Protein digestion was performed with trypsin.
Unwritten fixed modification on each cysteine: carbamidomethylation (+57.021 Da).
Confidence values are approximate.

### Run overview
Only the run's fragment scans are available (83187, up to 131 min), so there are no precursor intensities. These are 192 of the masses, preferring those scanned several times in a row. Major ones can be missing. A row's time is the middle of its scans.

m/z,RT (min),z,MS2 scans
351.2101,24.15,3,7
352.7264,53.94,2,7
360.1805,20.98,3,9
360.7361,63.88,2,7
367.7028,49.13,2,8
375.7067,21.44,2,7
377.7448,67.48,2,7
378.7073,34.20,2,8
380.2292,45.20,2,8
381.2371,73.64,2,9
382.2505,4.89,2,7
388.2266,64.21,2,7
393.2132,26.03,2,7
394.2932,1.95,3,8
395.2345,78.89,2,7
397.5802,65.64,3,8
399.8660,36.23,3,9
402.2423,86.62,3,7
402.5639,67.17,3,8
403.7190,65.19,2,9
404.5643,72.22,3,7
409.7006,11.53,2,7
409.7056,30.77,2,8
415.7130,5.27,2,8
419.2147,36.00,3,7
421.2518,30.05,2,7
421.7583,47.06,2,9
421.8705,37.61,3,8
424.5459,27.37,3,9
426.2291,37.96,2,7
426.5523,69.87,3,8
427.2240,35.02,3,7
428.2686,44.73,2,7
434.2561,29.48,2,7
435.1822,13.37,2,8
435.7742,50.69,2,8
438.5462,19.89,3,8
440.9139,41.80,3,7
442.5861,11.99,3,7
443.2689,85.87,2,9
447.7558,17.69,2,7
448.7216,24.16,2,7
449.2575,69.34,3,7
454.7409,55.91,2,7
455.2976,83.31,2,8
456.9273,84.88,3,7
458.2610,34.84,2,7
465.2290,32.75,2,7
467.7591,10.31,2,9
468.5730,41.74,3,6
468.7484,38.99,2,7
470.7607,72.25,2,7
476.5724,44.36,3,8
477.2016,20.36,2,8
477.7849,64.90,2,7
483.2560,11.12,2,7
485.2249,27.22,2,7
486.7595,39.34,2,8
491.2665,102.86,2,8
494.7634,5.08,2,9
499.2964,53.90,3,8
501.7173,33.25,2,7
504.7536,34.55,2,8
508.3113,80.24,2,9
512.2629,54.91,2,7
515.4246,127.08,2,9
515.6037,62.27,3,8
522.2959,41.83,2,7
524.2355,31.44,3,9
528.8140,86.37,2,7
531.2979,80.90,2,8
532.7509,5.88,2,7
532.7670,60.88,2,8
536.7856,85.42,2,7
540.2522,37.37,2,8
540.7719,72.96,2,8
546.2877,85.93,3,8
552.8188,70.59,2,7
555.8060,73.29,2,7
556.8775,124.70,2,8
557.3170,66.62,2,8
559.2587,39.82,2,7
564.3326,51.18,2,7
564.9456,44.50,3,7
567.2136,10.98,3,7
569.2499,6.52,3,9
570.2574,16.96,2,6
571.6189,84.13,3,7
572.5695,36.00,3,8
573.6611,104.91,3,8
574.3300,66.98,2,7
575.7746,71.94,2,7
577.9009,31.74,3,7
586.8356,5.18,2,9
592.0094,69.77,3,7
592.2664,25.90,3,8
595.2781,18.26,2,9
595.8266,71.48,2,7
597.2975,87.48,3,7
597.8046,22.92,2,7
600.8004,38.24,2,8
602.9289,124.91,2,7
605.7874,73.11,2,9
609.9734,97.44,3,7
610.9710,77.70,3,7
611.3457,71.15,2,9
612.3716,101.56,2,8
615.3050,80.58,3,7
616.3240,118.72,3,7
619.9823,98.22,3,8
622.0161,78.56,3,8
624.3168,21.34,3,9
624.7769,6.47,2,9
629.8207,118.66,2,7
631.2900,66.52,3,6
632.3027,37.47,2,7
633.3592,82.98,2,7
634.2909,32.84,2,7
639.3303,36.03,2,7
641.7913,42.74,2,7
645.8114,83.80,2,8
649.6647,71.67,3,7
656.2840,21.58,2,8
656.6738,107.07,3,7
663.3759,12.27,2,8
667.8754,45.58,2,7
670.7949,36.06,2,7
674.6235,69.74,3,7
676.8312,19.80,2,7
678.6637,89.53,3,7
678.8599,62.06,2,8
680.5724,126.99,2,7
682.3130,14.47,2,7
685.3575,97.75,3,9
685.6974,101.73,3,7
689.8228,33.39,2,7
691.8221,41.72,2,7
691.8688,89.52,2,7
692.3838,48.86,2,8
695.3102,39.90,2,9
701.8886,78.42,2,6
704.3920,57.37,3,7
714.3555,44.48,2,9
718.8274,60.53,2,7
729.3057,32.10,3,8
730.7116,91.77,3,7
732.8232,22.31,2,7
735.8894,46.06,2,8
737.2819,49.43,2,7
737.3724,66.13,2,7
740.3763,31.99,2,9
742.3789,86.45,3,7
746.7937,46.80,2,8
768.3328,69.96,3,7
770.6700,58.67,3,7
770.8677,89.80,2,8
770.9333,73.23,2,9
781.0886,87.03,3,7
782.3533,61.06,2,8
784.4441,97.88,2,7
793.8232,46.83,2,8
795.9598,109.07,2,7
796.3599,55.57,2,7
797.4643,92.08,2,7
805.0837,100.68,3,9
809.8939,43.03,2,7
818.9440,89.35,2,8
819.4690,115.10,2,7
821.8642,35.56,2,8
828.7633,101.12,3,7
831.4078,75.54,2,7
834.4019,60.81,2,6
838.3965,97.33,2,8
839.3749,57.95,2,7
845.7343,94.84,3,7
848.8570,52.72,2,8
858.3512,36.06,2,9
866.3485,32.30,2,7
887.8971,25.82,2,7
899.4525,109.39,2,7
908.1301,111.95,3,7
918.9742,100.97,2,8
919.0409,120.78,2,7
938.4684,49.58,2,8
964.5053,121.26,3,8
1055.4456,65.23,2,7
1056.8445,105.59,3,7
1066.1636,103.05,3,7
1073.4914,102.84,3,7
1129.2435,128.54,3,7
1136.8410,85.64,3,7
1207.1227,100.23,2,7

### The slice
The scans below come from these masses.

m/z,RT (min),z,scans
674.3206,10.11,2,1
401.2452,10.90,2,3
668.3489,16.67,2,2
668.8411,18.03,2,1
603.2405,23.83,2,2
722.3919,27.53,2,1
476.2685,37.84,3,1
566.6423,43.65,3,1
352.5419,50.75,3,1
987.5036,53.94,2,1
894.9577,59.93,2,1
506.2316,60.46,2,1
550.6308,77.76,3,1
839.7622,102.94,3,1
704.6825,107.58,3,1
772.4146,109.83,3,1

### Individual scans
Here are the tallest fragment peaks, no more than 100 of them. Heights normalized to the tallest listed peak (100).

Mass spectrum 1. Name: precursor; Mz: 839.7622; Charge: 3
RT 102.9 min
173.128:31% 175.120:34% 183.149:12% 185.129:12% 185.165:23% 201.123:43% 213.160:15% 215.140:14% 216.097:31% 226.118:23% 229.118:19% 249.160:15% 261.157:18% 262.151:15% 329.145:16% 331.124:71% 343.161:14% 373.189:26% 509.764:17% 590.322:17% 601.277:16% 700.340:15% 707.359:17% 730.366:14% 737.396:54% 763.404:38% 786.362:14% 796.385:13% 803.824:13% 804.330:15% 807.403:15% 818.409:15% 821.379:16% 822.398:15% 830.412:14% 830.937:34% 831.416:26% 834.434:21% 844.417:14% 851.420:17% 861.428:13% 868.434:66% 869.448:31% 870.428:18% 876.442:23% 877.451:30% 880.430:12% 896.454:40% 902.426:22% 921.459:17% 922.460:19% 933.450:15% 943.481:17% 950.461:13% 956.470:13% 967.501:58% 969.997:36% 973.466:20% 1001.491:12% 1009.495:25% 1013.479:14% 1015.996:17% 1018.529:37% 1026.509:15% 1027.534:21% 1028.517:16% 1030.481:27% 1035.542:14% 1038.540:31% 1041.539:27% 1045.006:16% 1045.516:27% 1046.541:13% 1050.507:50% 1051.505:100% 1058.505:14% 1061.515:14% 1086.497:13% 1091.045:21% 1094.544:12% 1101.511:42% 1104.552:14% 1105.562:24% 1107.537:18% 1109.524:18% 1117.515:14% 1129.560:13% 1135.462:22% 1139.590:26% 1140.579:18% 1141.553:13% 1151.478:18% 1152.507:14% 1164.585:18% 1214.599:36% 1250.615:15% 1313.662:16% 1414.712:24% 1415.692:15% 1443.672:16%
Peptide matches: {"VENYKELGLNSETAVMFNITSR with an M+2 precursor": "fairly confident, 95%"}
What each peak is: y1 (175.12); y2 (262.15); y5 (590.32); y6 (737.40); y7 (868.43); y8 (967.50); y9 (1038.54); y10 (1139.59); b2 (229.12); b3 (343.16); b7 (876.44); b9 (1046.54); y7-NH3 (851.42); y8-NH3 (950.46); y11-H2O (1250.62); b13-H2O 2+ (730.37); a2 (201.12); NSE internal (331.12); b7 iso1 (877.45)

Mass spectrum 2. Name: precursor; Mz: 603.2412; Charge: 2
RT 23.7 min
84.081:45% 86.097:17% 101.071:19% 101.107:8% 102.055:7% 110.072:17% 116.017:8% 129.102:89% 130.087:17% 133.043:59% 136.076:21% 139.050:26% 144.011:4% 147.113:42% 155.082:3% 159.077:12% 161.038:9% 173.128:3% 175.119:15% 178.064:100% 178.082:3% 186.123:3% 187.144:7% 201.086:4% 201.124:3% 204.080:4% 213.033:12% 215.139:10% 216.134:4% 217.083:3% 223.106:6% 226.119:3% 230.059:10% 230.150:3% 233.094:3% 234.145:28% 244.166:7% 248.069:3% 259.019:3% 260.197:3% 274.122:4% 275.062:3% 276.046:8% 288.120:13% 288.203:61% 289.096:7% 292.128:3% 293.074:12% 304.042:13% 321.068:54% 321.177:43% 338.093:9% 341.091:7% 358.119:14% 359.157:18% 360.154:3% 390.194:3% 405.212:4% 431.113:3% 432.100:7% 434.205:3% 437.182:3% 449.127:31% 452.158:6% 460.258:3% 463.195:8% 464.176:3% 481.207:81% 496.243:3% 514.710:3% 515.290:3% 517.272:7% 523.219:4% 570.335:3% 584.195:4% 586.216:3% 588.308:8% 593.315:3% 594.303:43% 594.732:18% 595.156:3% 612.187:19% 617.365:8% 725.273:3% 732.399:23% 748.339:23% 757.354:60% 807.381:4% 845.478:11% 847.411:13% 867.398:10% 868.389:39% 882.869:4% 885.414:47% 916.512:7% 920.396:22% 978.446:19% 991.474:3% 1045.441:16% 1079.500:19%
Peptide matches: {"CCQYICSSK": "confident, 99%"}
What each peak is: y1 (147.11); y2 (234.15); y3 (321.18); y4 (481.21); y6 (757.35); y7 (885.41); y8 (1045.44); b2 (321.07); b3 (449.13); b4 (612.19); b5 (725.27); y1-H2O (129.10); y1-NH3 (130.09); y2-H2O (216.13); y4-H2O (463.20); y4-NH3 (464.18); y7-H2O (867.40); y7-NH3 (868.39); y7-H2O 2+ (434.21); y8-NH3 2+ (514.71); b3-H2O (431.11); b3-NH3 (432.10); a1 (133.04); a2 (293.07); a4 (584.20); p-NH3 2+ (594.73); CS-H2O internal (230.06); CS internal (248.07); IC internal (274.12); CQ internal (289.10); QY internal (292.13); QYI internal (405.21); YIC internal (437.18); CQY internal (452.16); imm(K-NH3) (84.08); imm(L/I) (86.10); imm(Q) (101.07); imm(K) (101.11); imm(Y) (136.08)

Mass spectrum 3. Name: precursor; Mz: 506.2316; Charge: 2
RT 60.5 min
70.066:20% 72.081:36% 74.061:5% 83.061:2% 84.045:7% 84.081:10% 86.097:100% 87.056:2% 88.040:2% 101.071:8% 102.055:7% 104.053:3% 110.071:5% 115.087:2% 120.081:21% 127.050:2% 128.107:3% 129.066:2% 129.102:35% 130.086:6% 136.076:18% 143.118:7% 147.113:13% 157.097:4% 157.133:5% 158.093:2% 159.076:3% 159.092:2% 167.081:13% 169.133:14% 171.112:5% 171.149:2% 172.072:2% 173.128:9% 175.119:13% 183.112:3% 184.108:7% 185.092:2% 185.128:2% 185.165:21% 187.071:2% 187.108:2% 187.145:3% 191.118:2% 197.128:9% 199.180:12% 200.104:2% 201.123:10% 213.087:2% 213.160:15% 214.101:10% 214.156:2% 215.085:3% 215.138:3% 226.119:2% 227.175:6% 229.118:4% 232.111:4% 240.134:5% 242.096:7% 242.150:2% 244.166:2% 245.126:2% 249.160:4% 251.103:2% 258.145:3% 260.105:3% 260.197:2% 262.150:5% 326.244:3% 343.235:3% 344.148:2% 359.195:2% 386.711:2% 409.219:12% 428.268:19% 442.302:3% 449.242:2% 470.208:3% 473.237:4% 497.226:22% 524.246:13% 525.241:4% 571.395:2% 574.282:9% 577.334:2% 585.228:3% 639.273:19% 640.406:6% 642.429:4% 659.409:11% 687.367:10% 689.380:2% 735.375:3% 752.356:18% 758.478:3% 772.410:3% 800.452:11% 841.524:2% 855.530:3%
Peptide matches: {"QMLDDFSR": "confident, 99%"}
What each peak is: y1 (175.12); y2 (262.15); y3 (409.22); y4 (524.25); y5 (639.27); y6 (752.36); b2 (260.11); y1-NH3 (158.09); y2-NH3 (245.13); b2-H2O (242.10); b4-H2O (470.21); b5-H2O (585.23); a1 (101.07); a2 (232.11); p-H2O 2+ (497.23); LDD internal (344.15); imm(Q-NH3) (84.05); imm(L/I) (86.10); imm(D) (88.04); imm(M) (104.05); imm(F) (120.08)

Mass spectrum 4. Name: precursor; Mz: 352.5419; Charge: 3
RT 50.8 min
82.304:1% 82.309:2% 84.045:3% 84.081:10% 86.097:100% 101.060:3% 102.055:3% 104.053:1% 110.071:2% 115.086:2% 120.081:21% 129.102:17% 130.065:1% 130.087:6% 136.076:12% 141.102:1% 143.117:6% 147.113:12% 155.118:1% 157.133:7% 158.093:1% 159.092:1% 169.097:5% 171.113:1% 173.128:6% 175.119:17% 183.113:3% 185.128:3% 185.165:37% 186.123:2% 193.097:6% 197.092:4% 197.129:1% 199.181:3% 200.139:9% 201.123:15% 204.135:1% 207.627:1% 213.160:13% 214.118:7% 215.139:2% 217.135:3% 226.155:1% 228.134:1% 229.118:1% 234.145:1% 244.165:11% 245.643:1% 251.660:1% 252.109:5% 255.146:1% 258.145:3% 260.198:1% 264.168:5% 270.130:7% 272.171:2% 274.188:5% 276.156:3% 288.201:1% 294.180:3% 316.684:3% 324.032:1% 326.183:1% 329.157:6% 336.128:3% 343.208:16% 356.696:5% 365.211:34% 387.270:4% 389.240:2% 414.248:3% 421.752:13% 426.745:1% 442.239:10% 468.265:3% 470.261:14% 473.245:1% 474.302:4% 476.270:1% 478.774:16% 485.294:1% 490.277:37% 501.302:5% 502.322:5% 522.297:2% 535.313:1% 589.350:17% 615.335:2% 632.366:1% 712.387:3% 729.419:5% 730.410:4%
Peptide matches: {"VNLPFGRPR": "confident, 99%"}
What each peak is: y1 (175.12); y2 (272.17); y4 (485.29); y5 (632.37); y5 2+ (316.68); y6 (729.42); y6 2+ (365.21); y7 2+ (421.75); y8 2+ (478.77); b2 (214.12); y1-NH3 (158.09); y2-NH3 (255.15); y4-NH3 (468.27); y5-NH3 (615.34); y6-NH3 (712.39); y6-NH3 2+ (356.70); y8-NH3 2+ (470.26); b2-NH3 (197.09); a2 (186.12); NL-CO internal (200.14); NL internal (228.13); imm(L/I) (86.10); imm(F) (120.08)

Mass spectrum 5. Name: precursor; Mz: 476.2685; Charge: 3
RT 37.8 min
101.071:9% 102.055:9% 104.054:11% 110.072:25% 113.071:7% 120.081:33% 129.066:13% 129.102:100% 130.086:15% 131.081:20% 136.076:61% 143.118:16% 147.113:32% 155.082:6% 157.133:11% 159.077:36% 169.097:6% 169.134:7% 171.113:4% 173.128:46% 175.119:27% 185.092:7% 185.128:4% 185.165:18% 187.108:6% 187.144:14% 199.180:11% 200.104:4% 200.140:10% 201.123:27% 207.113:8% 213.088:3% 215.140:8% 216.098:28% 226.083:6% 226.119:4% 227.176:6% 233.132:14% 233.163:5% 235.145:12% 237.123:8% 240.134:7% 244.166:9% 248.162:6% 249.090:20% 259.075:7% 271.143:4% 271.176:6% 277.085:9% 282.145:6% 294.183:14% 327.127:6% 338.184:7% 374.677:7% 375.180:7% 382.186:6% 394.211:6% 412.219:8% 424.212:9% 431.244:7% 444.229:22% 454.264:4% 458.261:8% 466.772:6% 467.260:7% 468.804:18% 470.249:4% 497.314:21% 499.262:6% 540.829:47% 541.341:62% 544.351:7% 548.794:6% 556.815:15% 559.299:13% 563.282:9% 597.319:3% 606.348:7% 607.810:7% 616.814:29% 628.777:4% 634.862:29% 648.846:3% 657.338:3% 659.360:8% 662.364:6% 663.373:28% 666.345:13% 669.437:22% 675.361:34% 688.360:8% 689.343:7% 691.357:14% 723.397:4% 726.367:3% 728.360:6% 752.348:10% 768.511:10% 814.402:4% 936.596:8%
Peptide matches: {"TGGMSGPAVKPVAVR": "confident, 99%"}
What each peak is: y1 (175.12); y5 (541.34); y5 2+ (271.18); y6 (669.44); y7 (768.51); y9 (936.60); y9 2+ (468.80); y10 2+ (497.31); y11 2+ (540.83); y12 2+ (606.35); y13 2+ (634.86); y14 2+ (663.37); b2 (159.08); b3 (216.10); a2 (131.08); GPA internal (226.12); imm(M) (104.05)

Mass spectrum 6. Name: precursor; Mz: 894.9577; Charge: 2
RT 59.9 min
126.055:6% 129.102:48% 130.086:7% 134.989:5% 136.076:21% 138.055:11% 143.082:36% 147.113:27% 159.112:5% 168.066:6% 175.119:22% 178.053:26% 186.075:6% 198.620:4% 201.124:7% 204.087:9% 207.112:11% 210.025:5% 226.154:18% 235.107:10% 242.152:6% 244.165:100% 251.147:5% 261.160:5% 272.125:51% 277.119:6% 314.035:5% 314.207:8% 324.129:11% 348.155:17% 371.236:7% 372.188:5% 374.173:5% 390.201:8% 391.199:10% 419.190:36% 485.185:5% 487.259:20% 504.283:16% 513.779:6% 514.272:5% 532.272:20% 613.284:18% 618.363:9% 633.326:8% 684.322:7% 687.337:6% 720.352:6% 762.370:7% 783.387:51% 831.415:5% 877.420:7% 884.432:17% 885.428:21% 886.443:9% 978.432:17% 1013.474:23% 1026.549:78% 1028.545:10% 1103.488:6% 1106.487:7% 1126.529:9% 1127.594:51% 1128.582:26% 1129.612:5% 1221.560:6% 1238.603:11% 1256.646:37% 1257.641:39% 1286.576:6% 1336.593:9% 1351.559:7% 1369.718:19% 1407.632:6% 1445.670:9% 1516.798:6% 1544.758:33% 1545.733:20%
Peptide matches: {"AAEFLETPEEEKAVPK with an M+1 precursor": "confident, 99%"}
What each peak is: y1 (147.11); y2 (244.17); y9 (1026.55); y9 2+ (513.78); y10 (1127.59); y11 (1256.65); y12 (1369.72); y13 (1516.80); b2 (143.08); b3 (272.13); b4 (419.19); b5 (532.27); b7 (762.37); b13 (1445.67); b14 (1544.76); y1-H2O (129.10); y1-NH3 (130.09); y2-H2O (226.15); y11-H2O (1238.60); b5-H2O (514.27); a4 (391.20); a5 (504.28); FL internal (261.16); EF internal (277.12); AEF internal (348.16); EFL internal (390.20); PEEE internal (485.19); PEEEK internal (613.28); PEEEKA internal (684.32); y11 iso1 (1257.64)

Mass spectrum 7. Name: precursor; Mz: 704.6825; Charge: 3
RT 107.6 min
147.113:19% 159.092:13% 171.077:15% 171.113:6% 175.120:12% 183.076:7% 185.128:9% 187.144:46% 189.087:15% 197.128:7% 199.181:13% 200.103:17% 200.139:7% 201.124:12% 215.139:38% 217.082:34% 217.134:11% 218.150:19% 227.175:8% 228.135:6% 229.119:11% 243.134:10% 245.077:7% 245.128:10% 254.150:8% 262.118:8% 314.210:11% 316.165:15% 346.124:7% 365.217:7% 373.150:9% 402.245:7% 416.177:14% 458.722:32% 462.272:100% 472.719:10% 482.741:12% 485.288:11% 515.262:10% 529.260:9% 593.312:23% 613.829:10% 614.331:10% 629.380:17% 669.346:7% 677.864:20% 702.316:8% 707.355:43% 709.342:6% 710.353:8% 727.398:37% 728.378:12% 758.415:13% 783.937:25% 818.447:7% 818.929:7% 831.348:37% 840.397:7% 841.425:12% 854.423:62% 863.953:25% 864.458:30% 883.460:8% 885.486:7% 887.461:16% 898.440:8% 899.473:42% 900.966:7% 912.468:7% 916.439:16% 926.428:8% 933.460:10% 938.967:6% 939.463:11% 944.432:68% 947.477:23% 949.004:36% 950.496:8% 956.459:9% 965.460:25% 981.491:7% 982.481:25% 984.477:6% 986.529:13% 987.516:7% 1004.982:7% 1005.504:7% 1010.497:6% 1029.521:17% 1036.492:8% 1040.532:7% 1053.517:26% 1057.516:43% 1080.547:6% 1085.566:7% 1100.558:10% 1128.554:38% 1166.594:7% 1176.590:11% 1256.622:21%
Peptide matches: {"TDEEARELLAQFNMPFAK with an M+2 precursor": "confident, 99%"}
What each peak is: y1 (147.11); y2 (218.15); y3 (365.22); y4 (462.27); y5 (593.31); y6 (707.36); y7 (854.42); y8 (982.48); y9 (1053.52); y10 (1166.59); y16 2+ (947.48); b2 (217.08); b3 (346.12); b7 (831.35); b7 2+ (416.18); b8 (944.43); b8 2+ (472.72); b9 (1057.52); b9 2+ (529.26); b10 (1128.55); b11 (1256.62); y2-H2O (200.14); y2-NH3 (201.12); y8-NH3 (965.46); y9-NH3 (1036.49); y16-NH3 2+ (938.97); b8-H2O (926.43); a2 (189.09); a8 (916.44); a9 (1029.52); a10 (1100.56); LA internal (185.13); LL-CO internal (199.18); AQ internal (200.10); EL-CO internal (215.14); PF-CO internal (217.13); LL internal (227.18); EL internal (243.13); DE internal (245.08); PF internal (245.13); FN internal (262.12); PFA internal (316.17); y16-NH3 2+ iso1 (939.46)

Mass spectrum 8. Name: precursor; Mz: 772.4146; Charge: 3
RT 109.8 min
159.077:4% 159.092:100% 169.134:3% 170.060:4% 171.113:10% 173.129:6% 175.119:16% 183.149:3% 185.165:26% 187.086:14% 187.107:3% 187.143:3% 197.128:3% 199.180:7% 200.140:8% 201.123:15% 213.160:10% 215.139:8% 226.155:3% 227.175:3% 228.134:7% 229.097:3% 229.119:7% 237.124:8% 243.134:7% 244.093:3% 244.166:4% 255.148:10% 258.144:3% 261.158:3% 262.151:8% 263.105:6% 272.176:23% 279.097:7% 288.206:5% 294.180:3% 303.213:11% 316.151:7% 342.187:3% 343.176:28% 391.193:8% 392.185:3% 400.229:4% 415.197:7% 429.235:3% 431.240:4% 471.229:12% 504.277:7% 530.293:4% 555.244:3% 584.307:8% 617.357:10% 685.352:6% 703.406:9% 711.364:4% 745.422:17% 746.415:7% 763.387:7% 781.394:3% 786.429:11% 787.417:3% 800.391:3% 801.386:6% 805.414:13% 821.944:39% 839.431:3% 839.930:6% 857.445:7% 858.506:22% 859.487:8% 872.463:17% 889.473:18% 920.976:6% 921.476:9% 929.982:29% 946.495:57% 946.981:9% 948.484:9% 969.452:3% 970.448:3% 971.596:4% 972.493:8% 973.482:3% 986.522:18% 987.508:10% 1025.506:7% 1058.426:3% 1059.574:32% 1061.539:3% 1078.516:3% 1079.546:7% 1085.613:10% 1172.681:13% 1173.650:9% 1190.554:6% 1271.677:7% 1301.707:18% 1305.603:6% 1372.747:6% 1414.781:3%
Peptide matches: {"GVWLDTPMIEILGGEGTIEKR with an M+1 precursor": "confident, 99%"}
What each peak is: y1 (175.12); y2 (303.21); y6 (703.41); y8 (889.47); y9 (946.50); y10 (1059.57); y10 2+ (530.29); y12 (1301.71); y13 (1414.78); y15 2+ (821.94); y16 2+ (872.46); y17 2+ (929.98); y18 2+ (986.52); b3 (343.18); y17-H2O 2+ (920.98); y17-NH3 2+ (921.48); b20-H2O 2+ (1061.54); GT internal (159.08); LG internal (171.11); TI-CO internal (187.14); TI-H2O internal (197.13); IL-CO internal (199.18); LD-CO internal (201.12); TI internal (215.14); IL internal (227.18); LGG internal (228.13); LD internal (229.12); IE internal (243.13); GGE internal (244.09); EK internal (258.14); WLD internal (415.20); PMIE internal (471.23); PMIEI internal (584.31); imm(W) (159.09)

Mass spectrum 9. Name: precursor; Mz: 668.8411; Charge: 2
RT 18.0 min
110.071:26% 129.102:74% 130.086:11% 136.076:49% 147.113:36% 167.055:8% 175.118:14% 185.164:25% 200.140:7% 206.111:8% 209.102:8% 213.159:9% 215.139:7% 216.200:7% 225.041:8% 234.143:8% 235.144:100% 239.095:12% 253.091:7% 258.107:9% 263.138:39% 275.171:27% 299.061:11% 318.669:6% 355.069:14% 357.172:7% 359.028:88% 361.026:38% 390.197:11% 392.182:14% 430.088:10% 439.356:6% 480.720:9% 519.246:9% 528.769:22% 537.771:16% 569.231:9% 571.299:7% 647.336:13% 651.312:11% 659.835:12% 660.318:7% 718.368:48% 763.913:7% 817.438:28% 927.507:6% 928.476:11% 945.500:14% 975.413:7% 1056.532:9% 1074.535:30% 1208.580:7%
Peptide matches: {"YVEQVAKEN(+0.98)GAK": "confident, 99%"}
What each peak is: y1 (147.11); y3 (275.17); y4 (390.20); y5 (519.25); y6 (647.34); y7 (718.37); y8 (817.44); y9 (945.50); y10 (1074.54); y10 2+ (537.77); b2 (263.14); b3 (392.18); y1-H2O (129.10); y1-NH3 (130.09); y2-H2O (200.14); y9-NH3 (928.48); y10-H2O (1056.53); y10-H2O 2+ (528.77); a2 (235.14); p-H2O 2+ (659.84); p-NH3 2+ (660.32); EQ internal (258.11); imm(Y) (136.08)

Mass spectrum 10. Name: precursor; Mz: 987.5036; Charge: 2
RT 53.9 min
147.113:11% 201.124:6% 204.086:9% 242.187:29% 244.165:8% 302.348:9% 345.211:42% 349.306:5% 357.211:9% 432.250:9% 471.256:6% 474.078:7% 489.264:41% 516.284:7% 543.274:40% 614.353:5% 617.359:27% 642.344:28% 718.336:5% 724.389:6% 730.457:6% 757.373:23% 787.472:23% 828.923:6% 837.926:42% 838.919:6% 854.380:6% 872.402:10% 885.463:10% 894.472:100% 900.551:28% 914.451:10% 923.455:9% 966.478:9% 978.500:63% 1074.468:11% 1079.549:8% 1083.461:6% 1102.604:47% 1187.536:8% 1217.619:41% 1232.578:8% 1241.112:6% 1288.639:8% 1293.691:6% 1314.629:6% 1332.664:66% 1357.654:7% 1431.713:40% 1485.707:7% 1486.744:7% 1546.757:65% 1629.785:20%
Peptide matches: {"ADLKDVDDSDLGLKGSPTK": "confident, 99%"}
What each peak is: y1 (147.11); y3 (345.21); y4 (432.25); y5 (489.26); y6 (617.36); y7 (730.46); y8 (787.47); y9 (900.55); y11 (1102.60); y12 (1217.62); y13 (1332.66); y14 (1431.71); y15 (1546.76); y16 2+ (837.93); y17 2+ (894.47); b5 (543.27); b6 (642.34); b7 (757.37); b8 (872.40); b10 (1074.47); b11 (1187.54); b13 (1357.65); b16 (1629.79); b18 2+ (914.45); y5-H2O (471.26); y13-H2O (1314.63); y16-H2O 2+ (828.92); y17-H2O 2+ (885.46); b8-H2O (854.38); a6 (614.35); p-H2O 2+ (978.50); LK internal (242.19); DLK internal (357.21)

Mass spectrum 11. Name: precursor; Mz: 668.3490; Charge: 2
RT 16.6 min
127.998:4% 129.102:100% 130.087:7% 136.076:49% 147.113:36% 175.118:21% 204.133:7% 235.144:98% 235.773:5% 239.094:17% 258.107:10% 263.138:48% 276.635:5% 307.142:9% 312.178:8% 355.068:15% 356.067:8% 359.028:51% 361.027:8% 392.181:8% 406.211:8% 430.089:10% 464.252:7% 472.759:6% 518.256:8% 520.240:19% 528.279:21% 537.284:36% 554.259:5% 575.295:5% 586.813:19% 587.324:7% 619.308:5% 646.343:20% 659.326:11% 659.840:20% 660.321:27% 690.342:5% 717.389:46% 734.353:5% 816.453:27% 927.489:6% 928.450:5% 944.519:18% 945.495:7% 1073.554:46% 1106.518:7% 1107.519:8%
Compared with scan 9, this peptide measures about 0.98 Da lighter. Shared peaks include scan 9's b2, b3 and y1. Moved by the same mass: that scan's y5 to 518.26, y6 to 646.34, y7 to 717.39, y8 to 816.45, y9 to 944.52.
Peptide matches: {"YVEQVAKENGAK": "confident, 99%"}
What each peak is: y1 (147.11); y5 (518.26); y6 (646.34); y7 (717.39); y8 (816.45); y9 (944.52); y9 2+ (472.76); y10 (1073.55); y10 2+ (537.28); y11 2+ (586.81); b2 (263.14); b3 (392.18); b4 (520.24); b5 (619.31); b6 (690.34); y1-H2O (129.10); y1-NH3 (130.09); y9-NH3 (927.49); y9-NH3 2+ (464.25); y10-H2O 2+ (528.28); a2 (235.14); p-NH3 2+ (659.84); EQ internal (258.11); imm(Y) (136.08)

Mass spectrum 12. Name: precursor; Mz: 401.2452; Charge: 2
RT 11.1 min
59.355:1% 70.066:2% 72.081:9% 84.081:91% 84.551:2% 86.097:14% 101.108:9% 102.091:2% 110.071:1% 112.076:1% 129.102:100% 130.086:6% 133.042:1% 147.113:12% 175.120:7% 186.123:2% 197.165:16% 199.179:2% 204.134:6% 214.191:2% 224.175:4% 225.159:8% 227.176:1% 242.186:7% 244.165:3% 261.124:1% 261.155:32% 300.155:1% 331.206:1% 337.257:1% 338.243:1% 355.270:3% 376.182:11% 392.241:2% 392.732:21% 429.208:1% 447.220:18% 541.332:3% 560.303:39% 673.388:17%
Peptide matches: {"KLIADGGK": "confident, 99%"}
What each peak is: y1 (147.11); y2 (204.13); y3 (261.16); y4 (376.18); y5 (447.22); y6 (560.30); y7 (673.39); b2 (242.19); b3 (355.27); b5 (541.33); y1-H2O (129.10); y1-NH3 (130.09); y2-H2O (186.12); y5-H2O (429.21); b2-H2O (224.18); b2-NH3 (225.16); b3-H2O (337.26); b3-NH3 (338.24); a1 (101.11); a2 (214.19); p-H2O 2+ (392.24); p-NH3 2+ (392.73); LI-CO internal (199.18); LI internal (227.18); IAD internal (300.16); imm(K-NH3) (84.08); imm(L/I) (86.10)

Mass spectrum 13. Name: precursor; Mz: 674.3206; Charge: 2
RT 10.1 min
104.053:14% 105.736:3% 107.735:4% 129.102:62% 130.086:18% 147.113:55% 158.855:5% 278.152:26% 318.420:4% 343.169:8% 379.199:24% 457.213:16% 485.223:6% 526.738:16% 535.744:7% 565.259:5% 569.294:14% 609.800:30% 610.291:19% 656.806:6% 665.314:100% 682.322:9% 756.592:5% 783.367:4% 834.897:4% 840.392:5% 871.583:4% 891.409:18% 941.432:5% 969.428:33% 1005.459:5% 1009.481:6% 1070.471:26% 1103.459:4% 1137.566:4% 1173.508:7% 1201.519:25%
Peptide matches: {"EGRNPQTGETMK": "confident, 99%"}
What each peak is: y1 (147.11); y2 (278.15); y3 (379.20); y5 (565.26); y8 (891.41); y9 (1005.46); y11 2+ (609.80); b3 (343.17); b4 (457.21); b6 (682.32); b7 (783.37); b8 (840.39); b9 (969.43); b9 2+ (485.22); b10 (1070.47); b10 2+ (535.74); b11 (1201.52); y1-H2O (129.10); y1-NH3 (130.09); b10-H2O 2+ (526.74); a9 (941.43); p-H2O 2+ (665.31); imm(M) (104.05)

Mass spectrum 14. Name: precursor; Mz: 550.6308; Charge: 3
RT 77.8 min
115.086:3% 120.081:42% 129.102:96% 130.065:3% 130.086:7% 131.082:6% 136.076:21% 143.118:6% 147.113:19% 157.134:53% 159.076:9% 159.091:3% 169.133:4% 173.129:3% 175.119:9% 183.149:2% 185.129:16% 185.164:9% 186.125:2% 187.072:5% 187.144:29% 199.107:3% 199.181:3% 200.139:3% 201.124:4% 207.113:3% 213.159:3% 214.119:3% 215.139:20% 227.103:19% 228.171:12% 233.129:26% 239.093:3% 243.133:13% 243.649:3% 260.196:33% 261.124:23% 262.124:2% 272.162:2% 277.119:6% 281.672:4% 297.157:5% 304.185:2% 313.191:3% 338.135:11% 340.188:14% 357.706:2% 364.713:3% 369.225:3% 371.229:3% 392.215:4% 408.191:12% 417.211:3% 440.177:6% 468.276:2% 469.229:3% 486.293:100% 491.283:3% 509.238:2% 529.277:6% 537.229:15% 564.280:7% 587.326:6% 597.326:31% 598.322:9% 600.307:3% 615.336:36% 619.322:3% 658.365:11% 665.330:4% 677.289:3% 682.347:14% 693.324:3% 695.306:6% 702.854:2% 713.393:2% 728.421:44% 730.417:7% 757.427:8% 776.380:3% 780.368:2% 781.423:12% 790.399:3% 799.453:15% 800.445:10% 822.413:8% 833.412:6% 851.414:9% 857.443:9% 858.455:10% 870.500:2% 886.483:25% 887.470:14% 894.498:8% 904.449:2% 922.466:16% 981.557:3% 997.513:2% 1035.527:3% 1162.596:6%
Peptide matches: {"VKPYFESAIEPELK": "confident, 99%"}
What each peak is: y1 (147.11); y2 (260.20); y4 (486.29); y4 2+ (243.65); y5 (615.34); y6 (728.42); y6 2+ (364.71); y7 (799.45); y8 (886.48); y10 (1162.60); b2 (228.17); b8 (922.47); y1-H2O (129.10); y1-NH3 (130.09); y3-H2O (371.23); y4-H2O (468.28); y5-H2O (597.33); y9-H2O (997.51); y12-H2O 2+ (702.85); b7-H2O (833.41); b7-H2O 2+ (417.21); b8-H2O (904.45); SA-CO internal (131.08); AI-CO internal (157.13); SA internal (159.08); AI internal (185.13); EP-CO internal (199.11); IE-CO internal (215.14); EP internal (227.10); PY-CO internal (233.13); IE internal (243.13); PY internal (261.12); SAI internal (272.16); FE internal (277.12); IEP internal (340.19); PYF internal (408.19); IEPE internal (469.23); PYFESA internal (695.31); imm(F) (120.08); imm(Y) (136.08)

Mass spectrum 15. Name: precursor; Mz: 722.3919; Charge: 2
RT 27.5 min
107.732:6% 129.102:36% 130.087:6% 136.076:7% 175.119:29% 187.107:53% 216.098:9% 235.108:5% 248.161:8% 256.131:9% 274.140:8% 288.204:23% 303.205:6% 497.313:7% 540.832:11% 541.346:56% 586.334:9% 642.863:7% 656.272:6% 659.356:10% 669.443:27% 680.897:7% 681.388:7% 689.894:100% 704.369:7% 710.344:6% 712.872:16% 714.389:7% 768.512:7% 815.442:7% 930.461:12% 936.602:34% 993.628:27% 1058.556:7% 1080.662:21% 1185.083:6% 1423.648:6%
Peptide matches: {"TGGM(+15.99)SGPAVKPVAVR with an M+1 precursor": "confident, 99%"}
What each peak is: y1 (175.12); y5 (541.35); y6 (669.44); y7 (768.51); y9 (936.60); y10 (993.63); y10 2+ (497.31); y11 (1080.66); y11 2+ (540.83); y13 2+ (642.86); b3 (216.10); p-CH4SO 2+ (689.89)

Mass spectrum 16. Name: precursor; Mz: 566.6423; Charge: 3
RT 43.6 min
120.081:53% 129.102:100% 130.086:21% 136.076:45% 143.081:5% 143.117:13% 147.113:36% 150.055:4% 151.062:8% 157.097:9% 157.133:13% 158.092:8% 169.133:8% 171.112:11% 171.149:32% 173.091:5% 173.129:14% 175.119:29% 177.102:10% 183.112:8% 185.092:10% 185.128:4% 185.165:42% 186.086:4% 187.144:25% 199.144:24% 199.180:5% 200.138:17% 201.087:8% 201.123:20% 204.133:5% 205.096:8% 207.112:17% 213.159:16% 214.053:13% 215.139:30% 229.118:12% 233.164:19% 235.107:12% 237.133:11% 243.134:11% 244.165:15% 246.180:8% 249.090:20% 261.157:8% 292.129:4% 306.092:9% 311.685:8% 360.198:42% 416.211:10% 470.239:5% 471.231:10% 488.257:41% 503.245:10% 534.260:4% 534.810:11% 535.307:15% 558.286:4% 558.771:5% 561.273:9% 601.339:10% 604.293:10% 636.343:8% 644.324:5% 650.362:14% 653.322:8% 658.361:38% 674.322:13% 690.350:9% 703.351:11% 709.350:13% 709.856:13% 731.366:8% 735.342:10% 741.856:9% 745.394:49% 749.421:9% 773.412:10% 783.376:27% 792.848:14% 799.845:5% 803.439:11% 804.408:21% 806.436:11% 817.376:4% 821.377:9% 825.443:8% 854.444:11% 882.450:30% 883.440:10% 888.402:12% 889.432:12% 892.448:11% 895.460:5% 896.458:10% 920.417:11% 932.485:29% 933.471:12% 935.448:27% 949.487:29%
Peptide matches: {"VHKGEVVGFSGLQGAGR": "confident, 99%"}
What each peak is: y1 (175.12); y4 (360.20); y5 (488.26); y6 (601.34); y7 (658.36); y8 (745.39); y9 (892.45); y10 (949.49); b2 (237.13); b6 (650.36); b7 (749.42); b8 (806.44); y1-NH3 (158.09); y5-NH3 (471.23); b5-NH3 (534.26); GAG internal (186.09); GFS internal (292.13); imm(F) (120.08)

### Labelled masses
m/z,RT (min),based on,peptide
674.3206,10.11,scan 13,EGRNPQTGETMK
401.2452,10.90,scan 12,KLIADGGK
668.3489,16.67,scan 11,YVEQVAKENGAK
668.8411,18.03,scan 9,YVEQVAKEN(+0.98)GAK
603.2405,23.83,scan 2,CCQYICSSK
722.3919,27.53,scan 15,TGGM(+15.99)SGPAVKPVAVR with an M+1 precursor
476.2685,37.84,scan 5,TGGMSGPAVKPVAVR
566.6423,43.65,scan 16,VHKGEVVGFSGLQGAGR
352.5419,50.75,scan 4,VNLPFGRPR
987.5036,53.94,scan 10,ADLKDVDDSDLGLKGSPTK
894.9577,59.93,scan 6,AAEFLETPEEEKAVPK with an M+1 precursor
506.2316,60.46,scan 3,QMLDDFSR
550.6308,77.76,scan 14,VKPYFESAIEPELK
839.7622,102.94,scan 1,VENYKELGLNSETAVMFNITSR with an M+2 precursor
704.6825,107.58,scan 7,TDEEARELLAQFNMPFAK with an M+2 precursor
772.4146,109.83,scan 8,GVWLDTPMIEILGGEGTIEKR with an M+1 precursor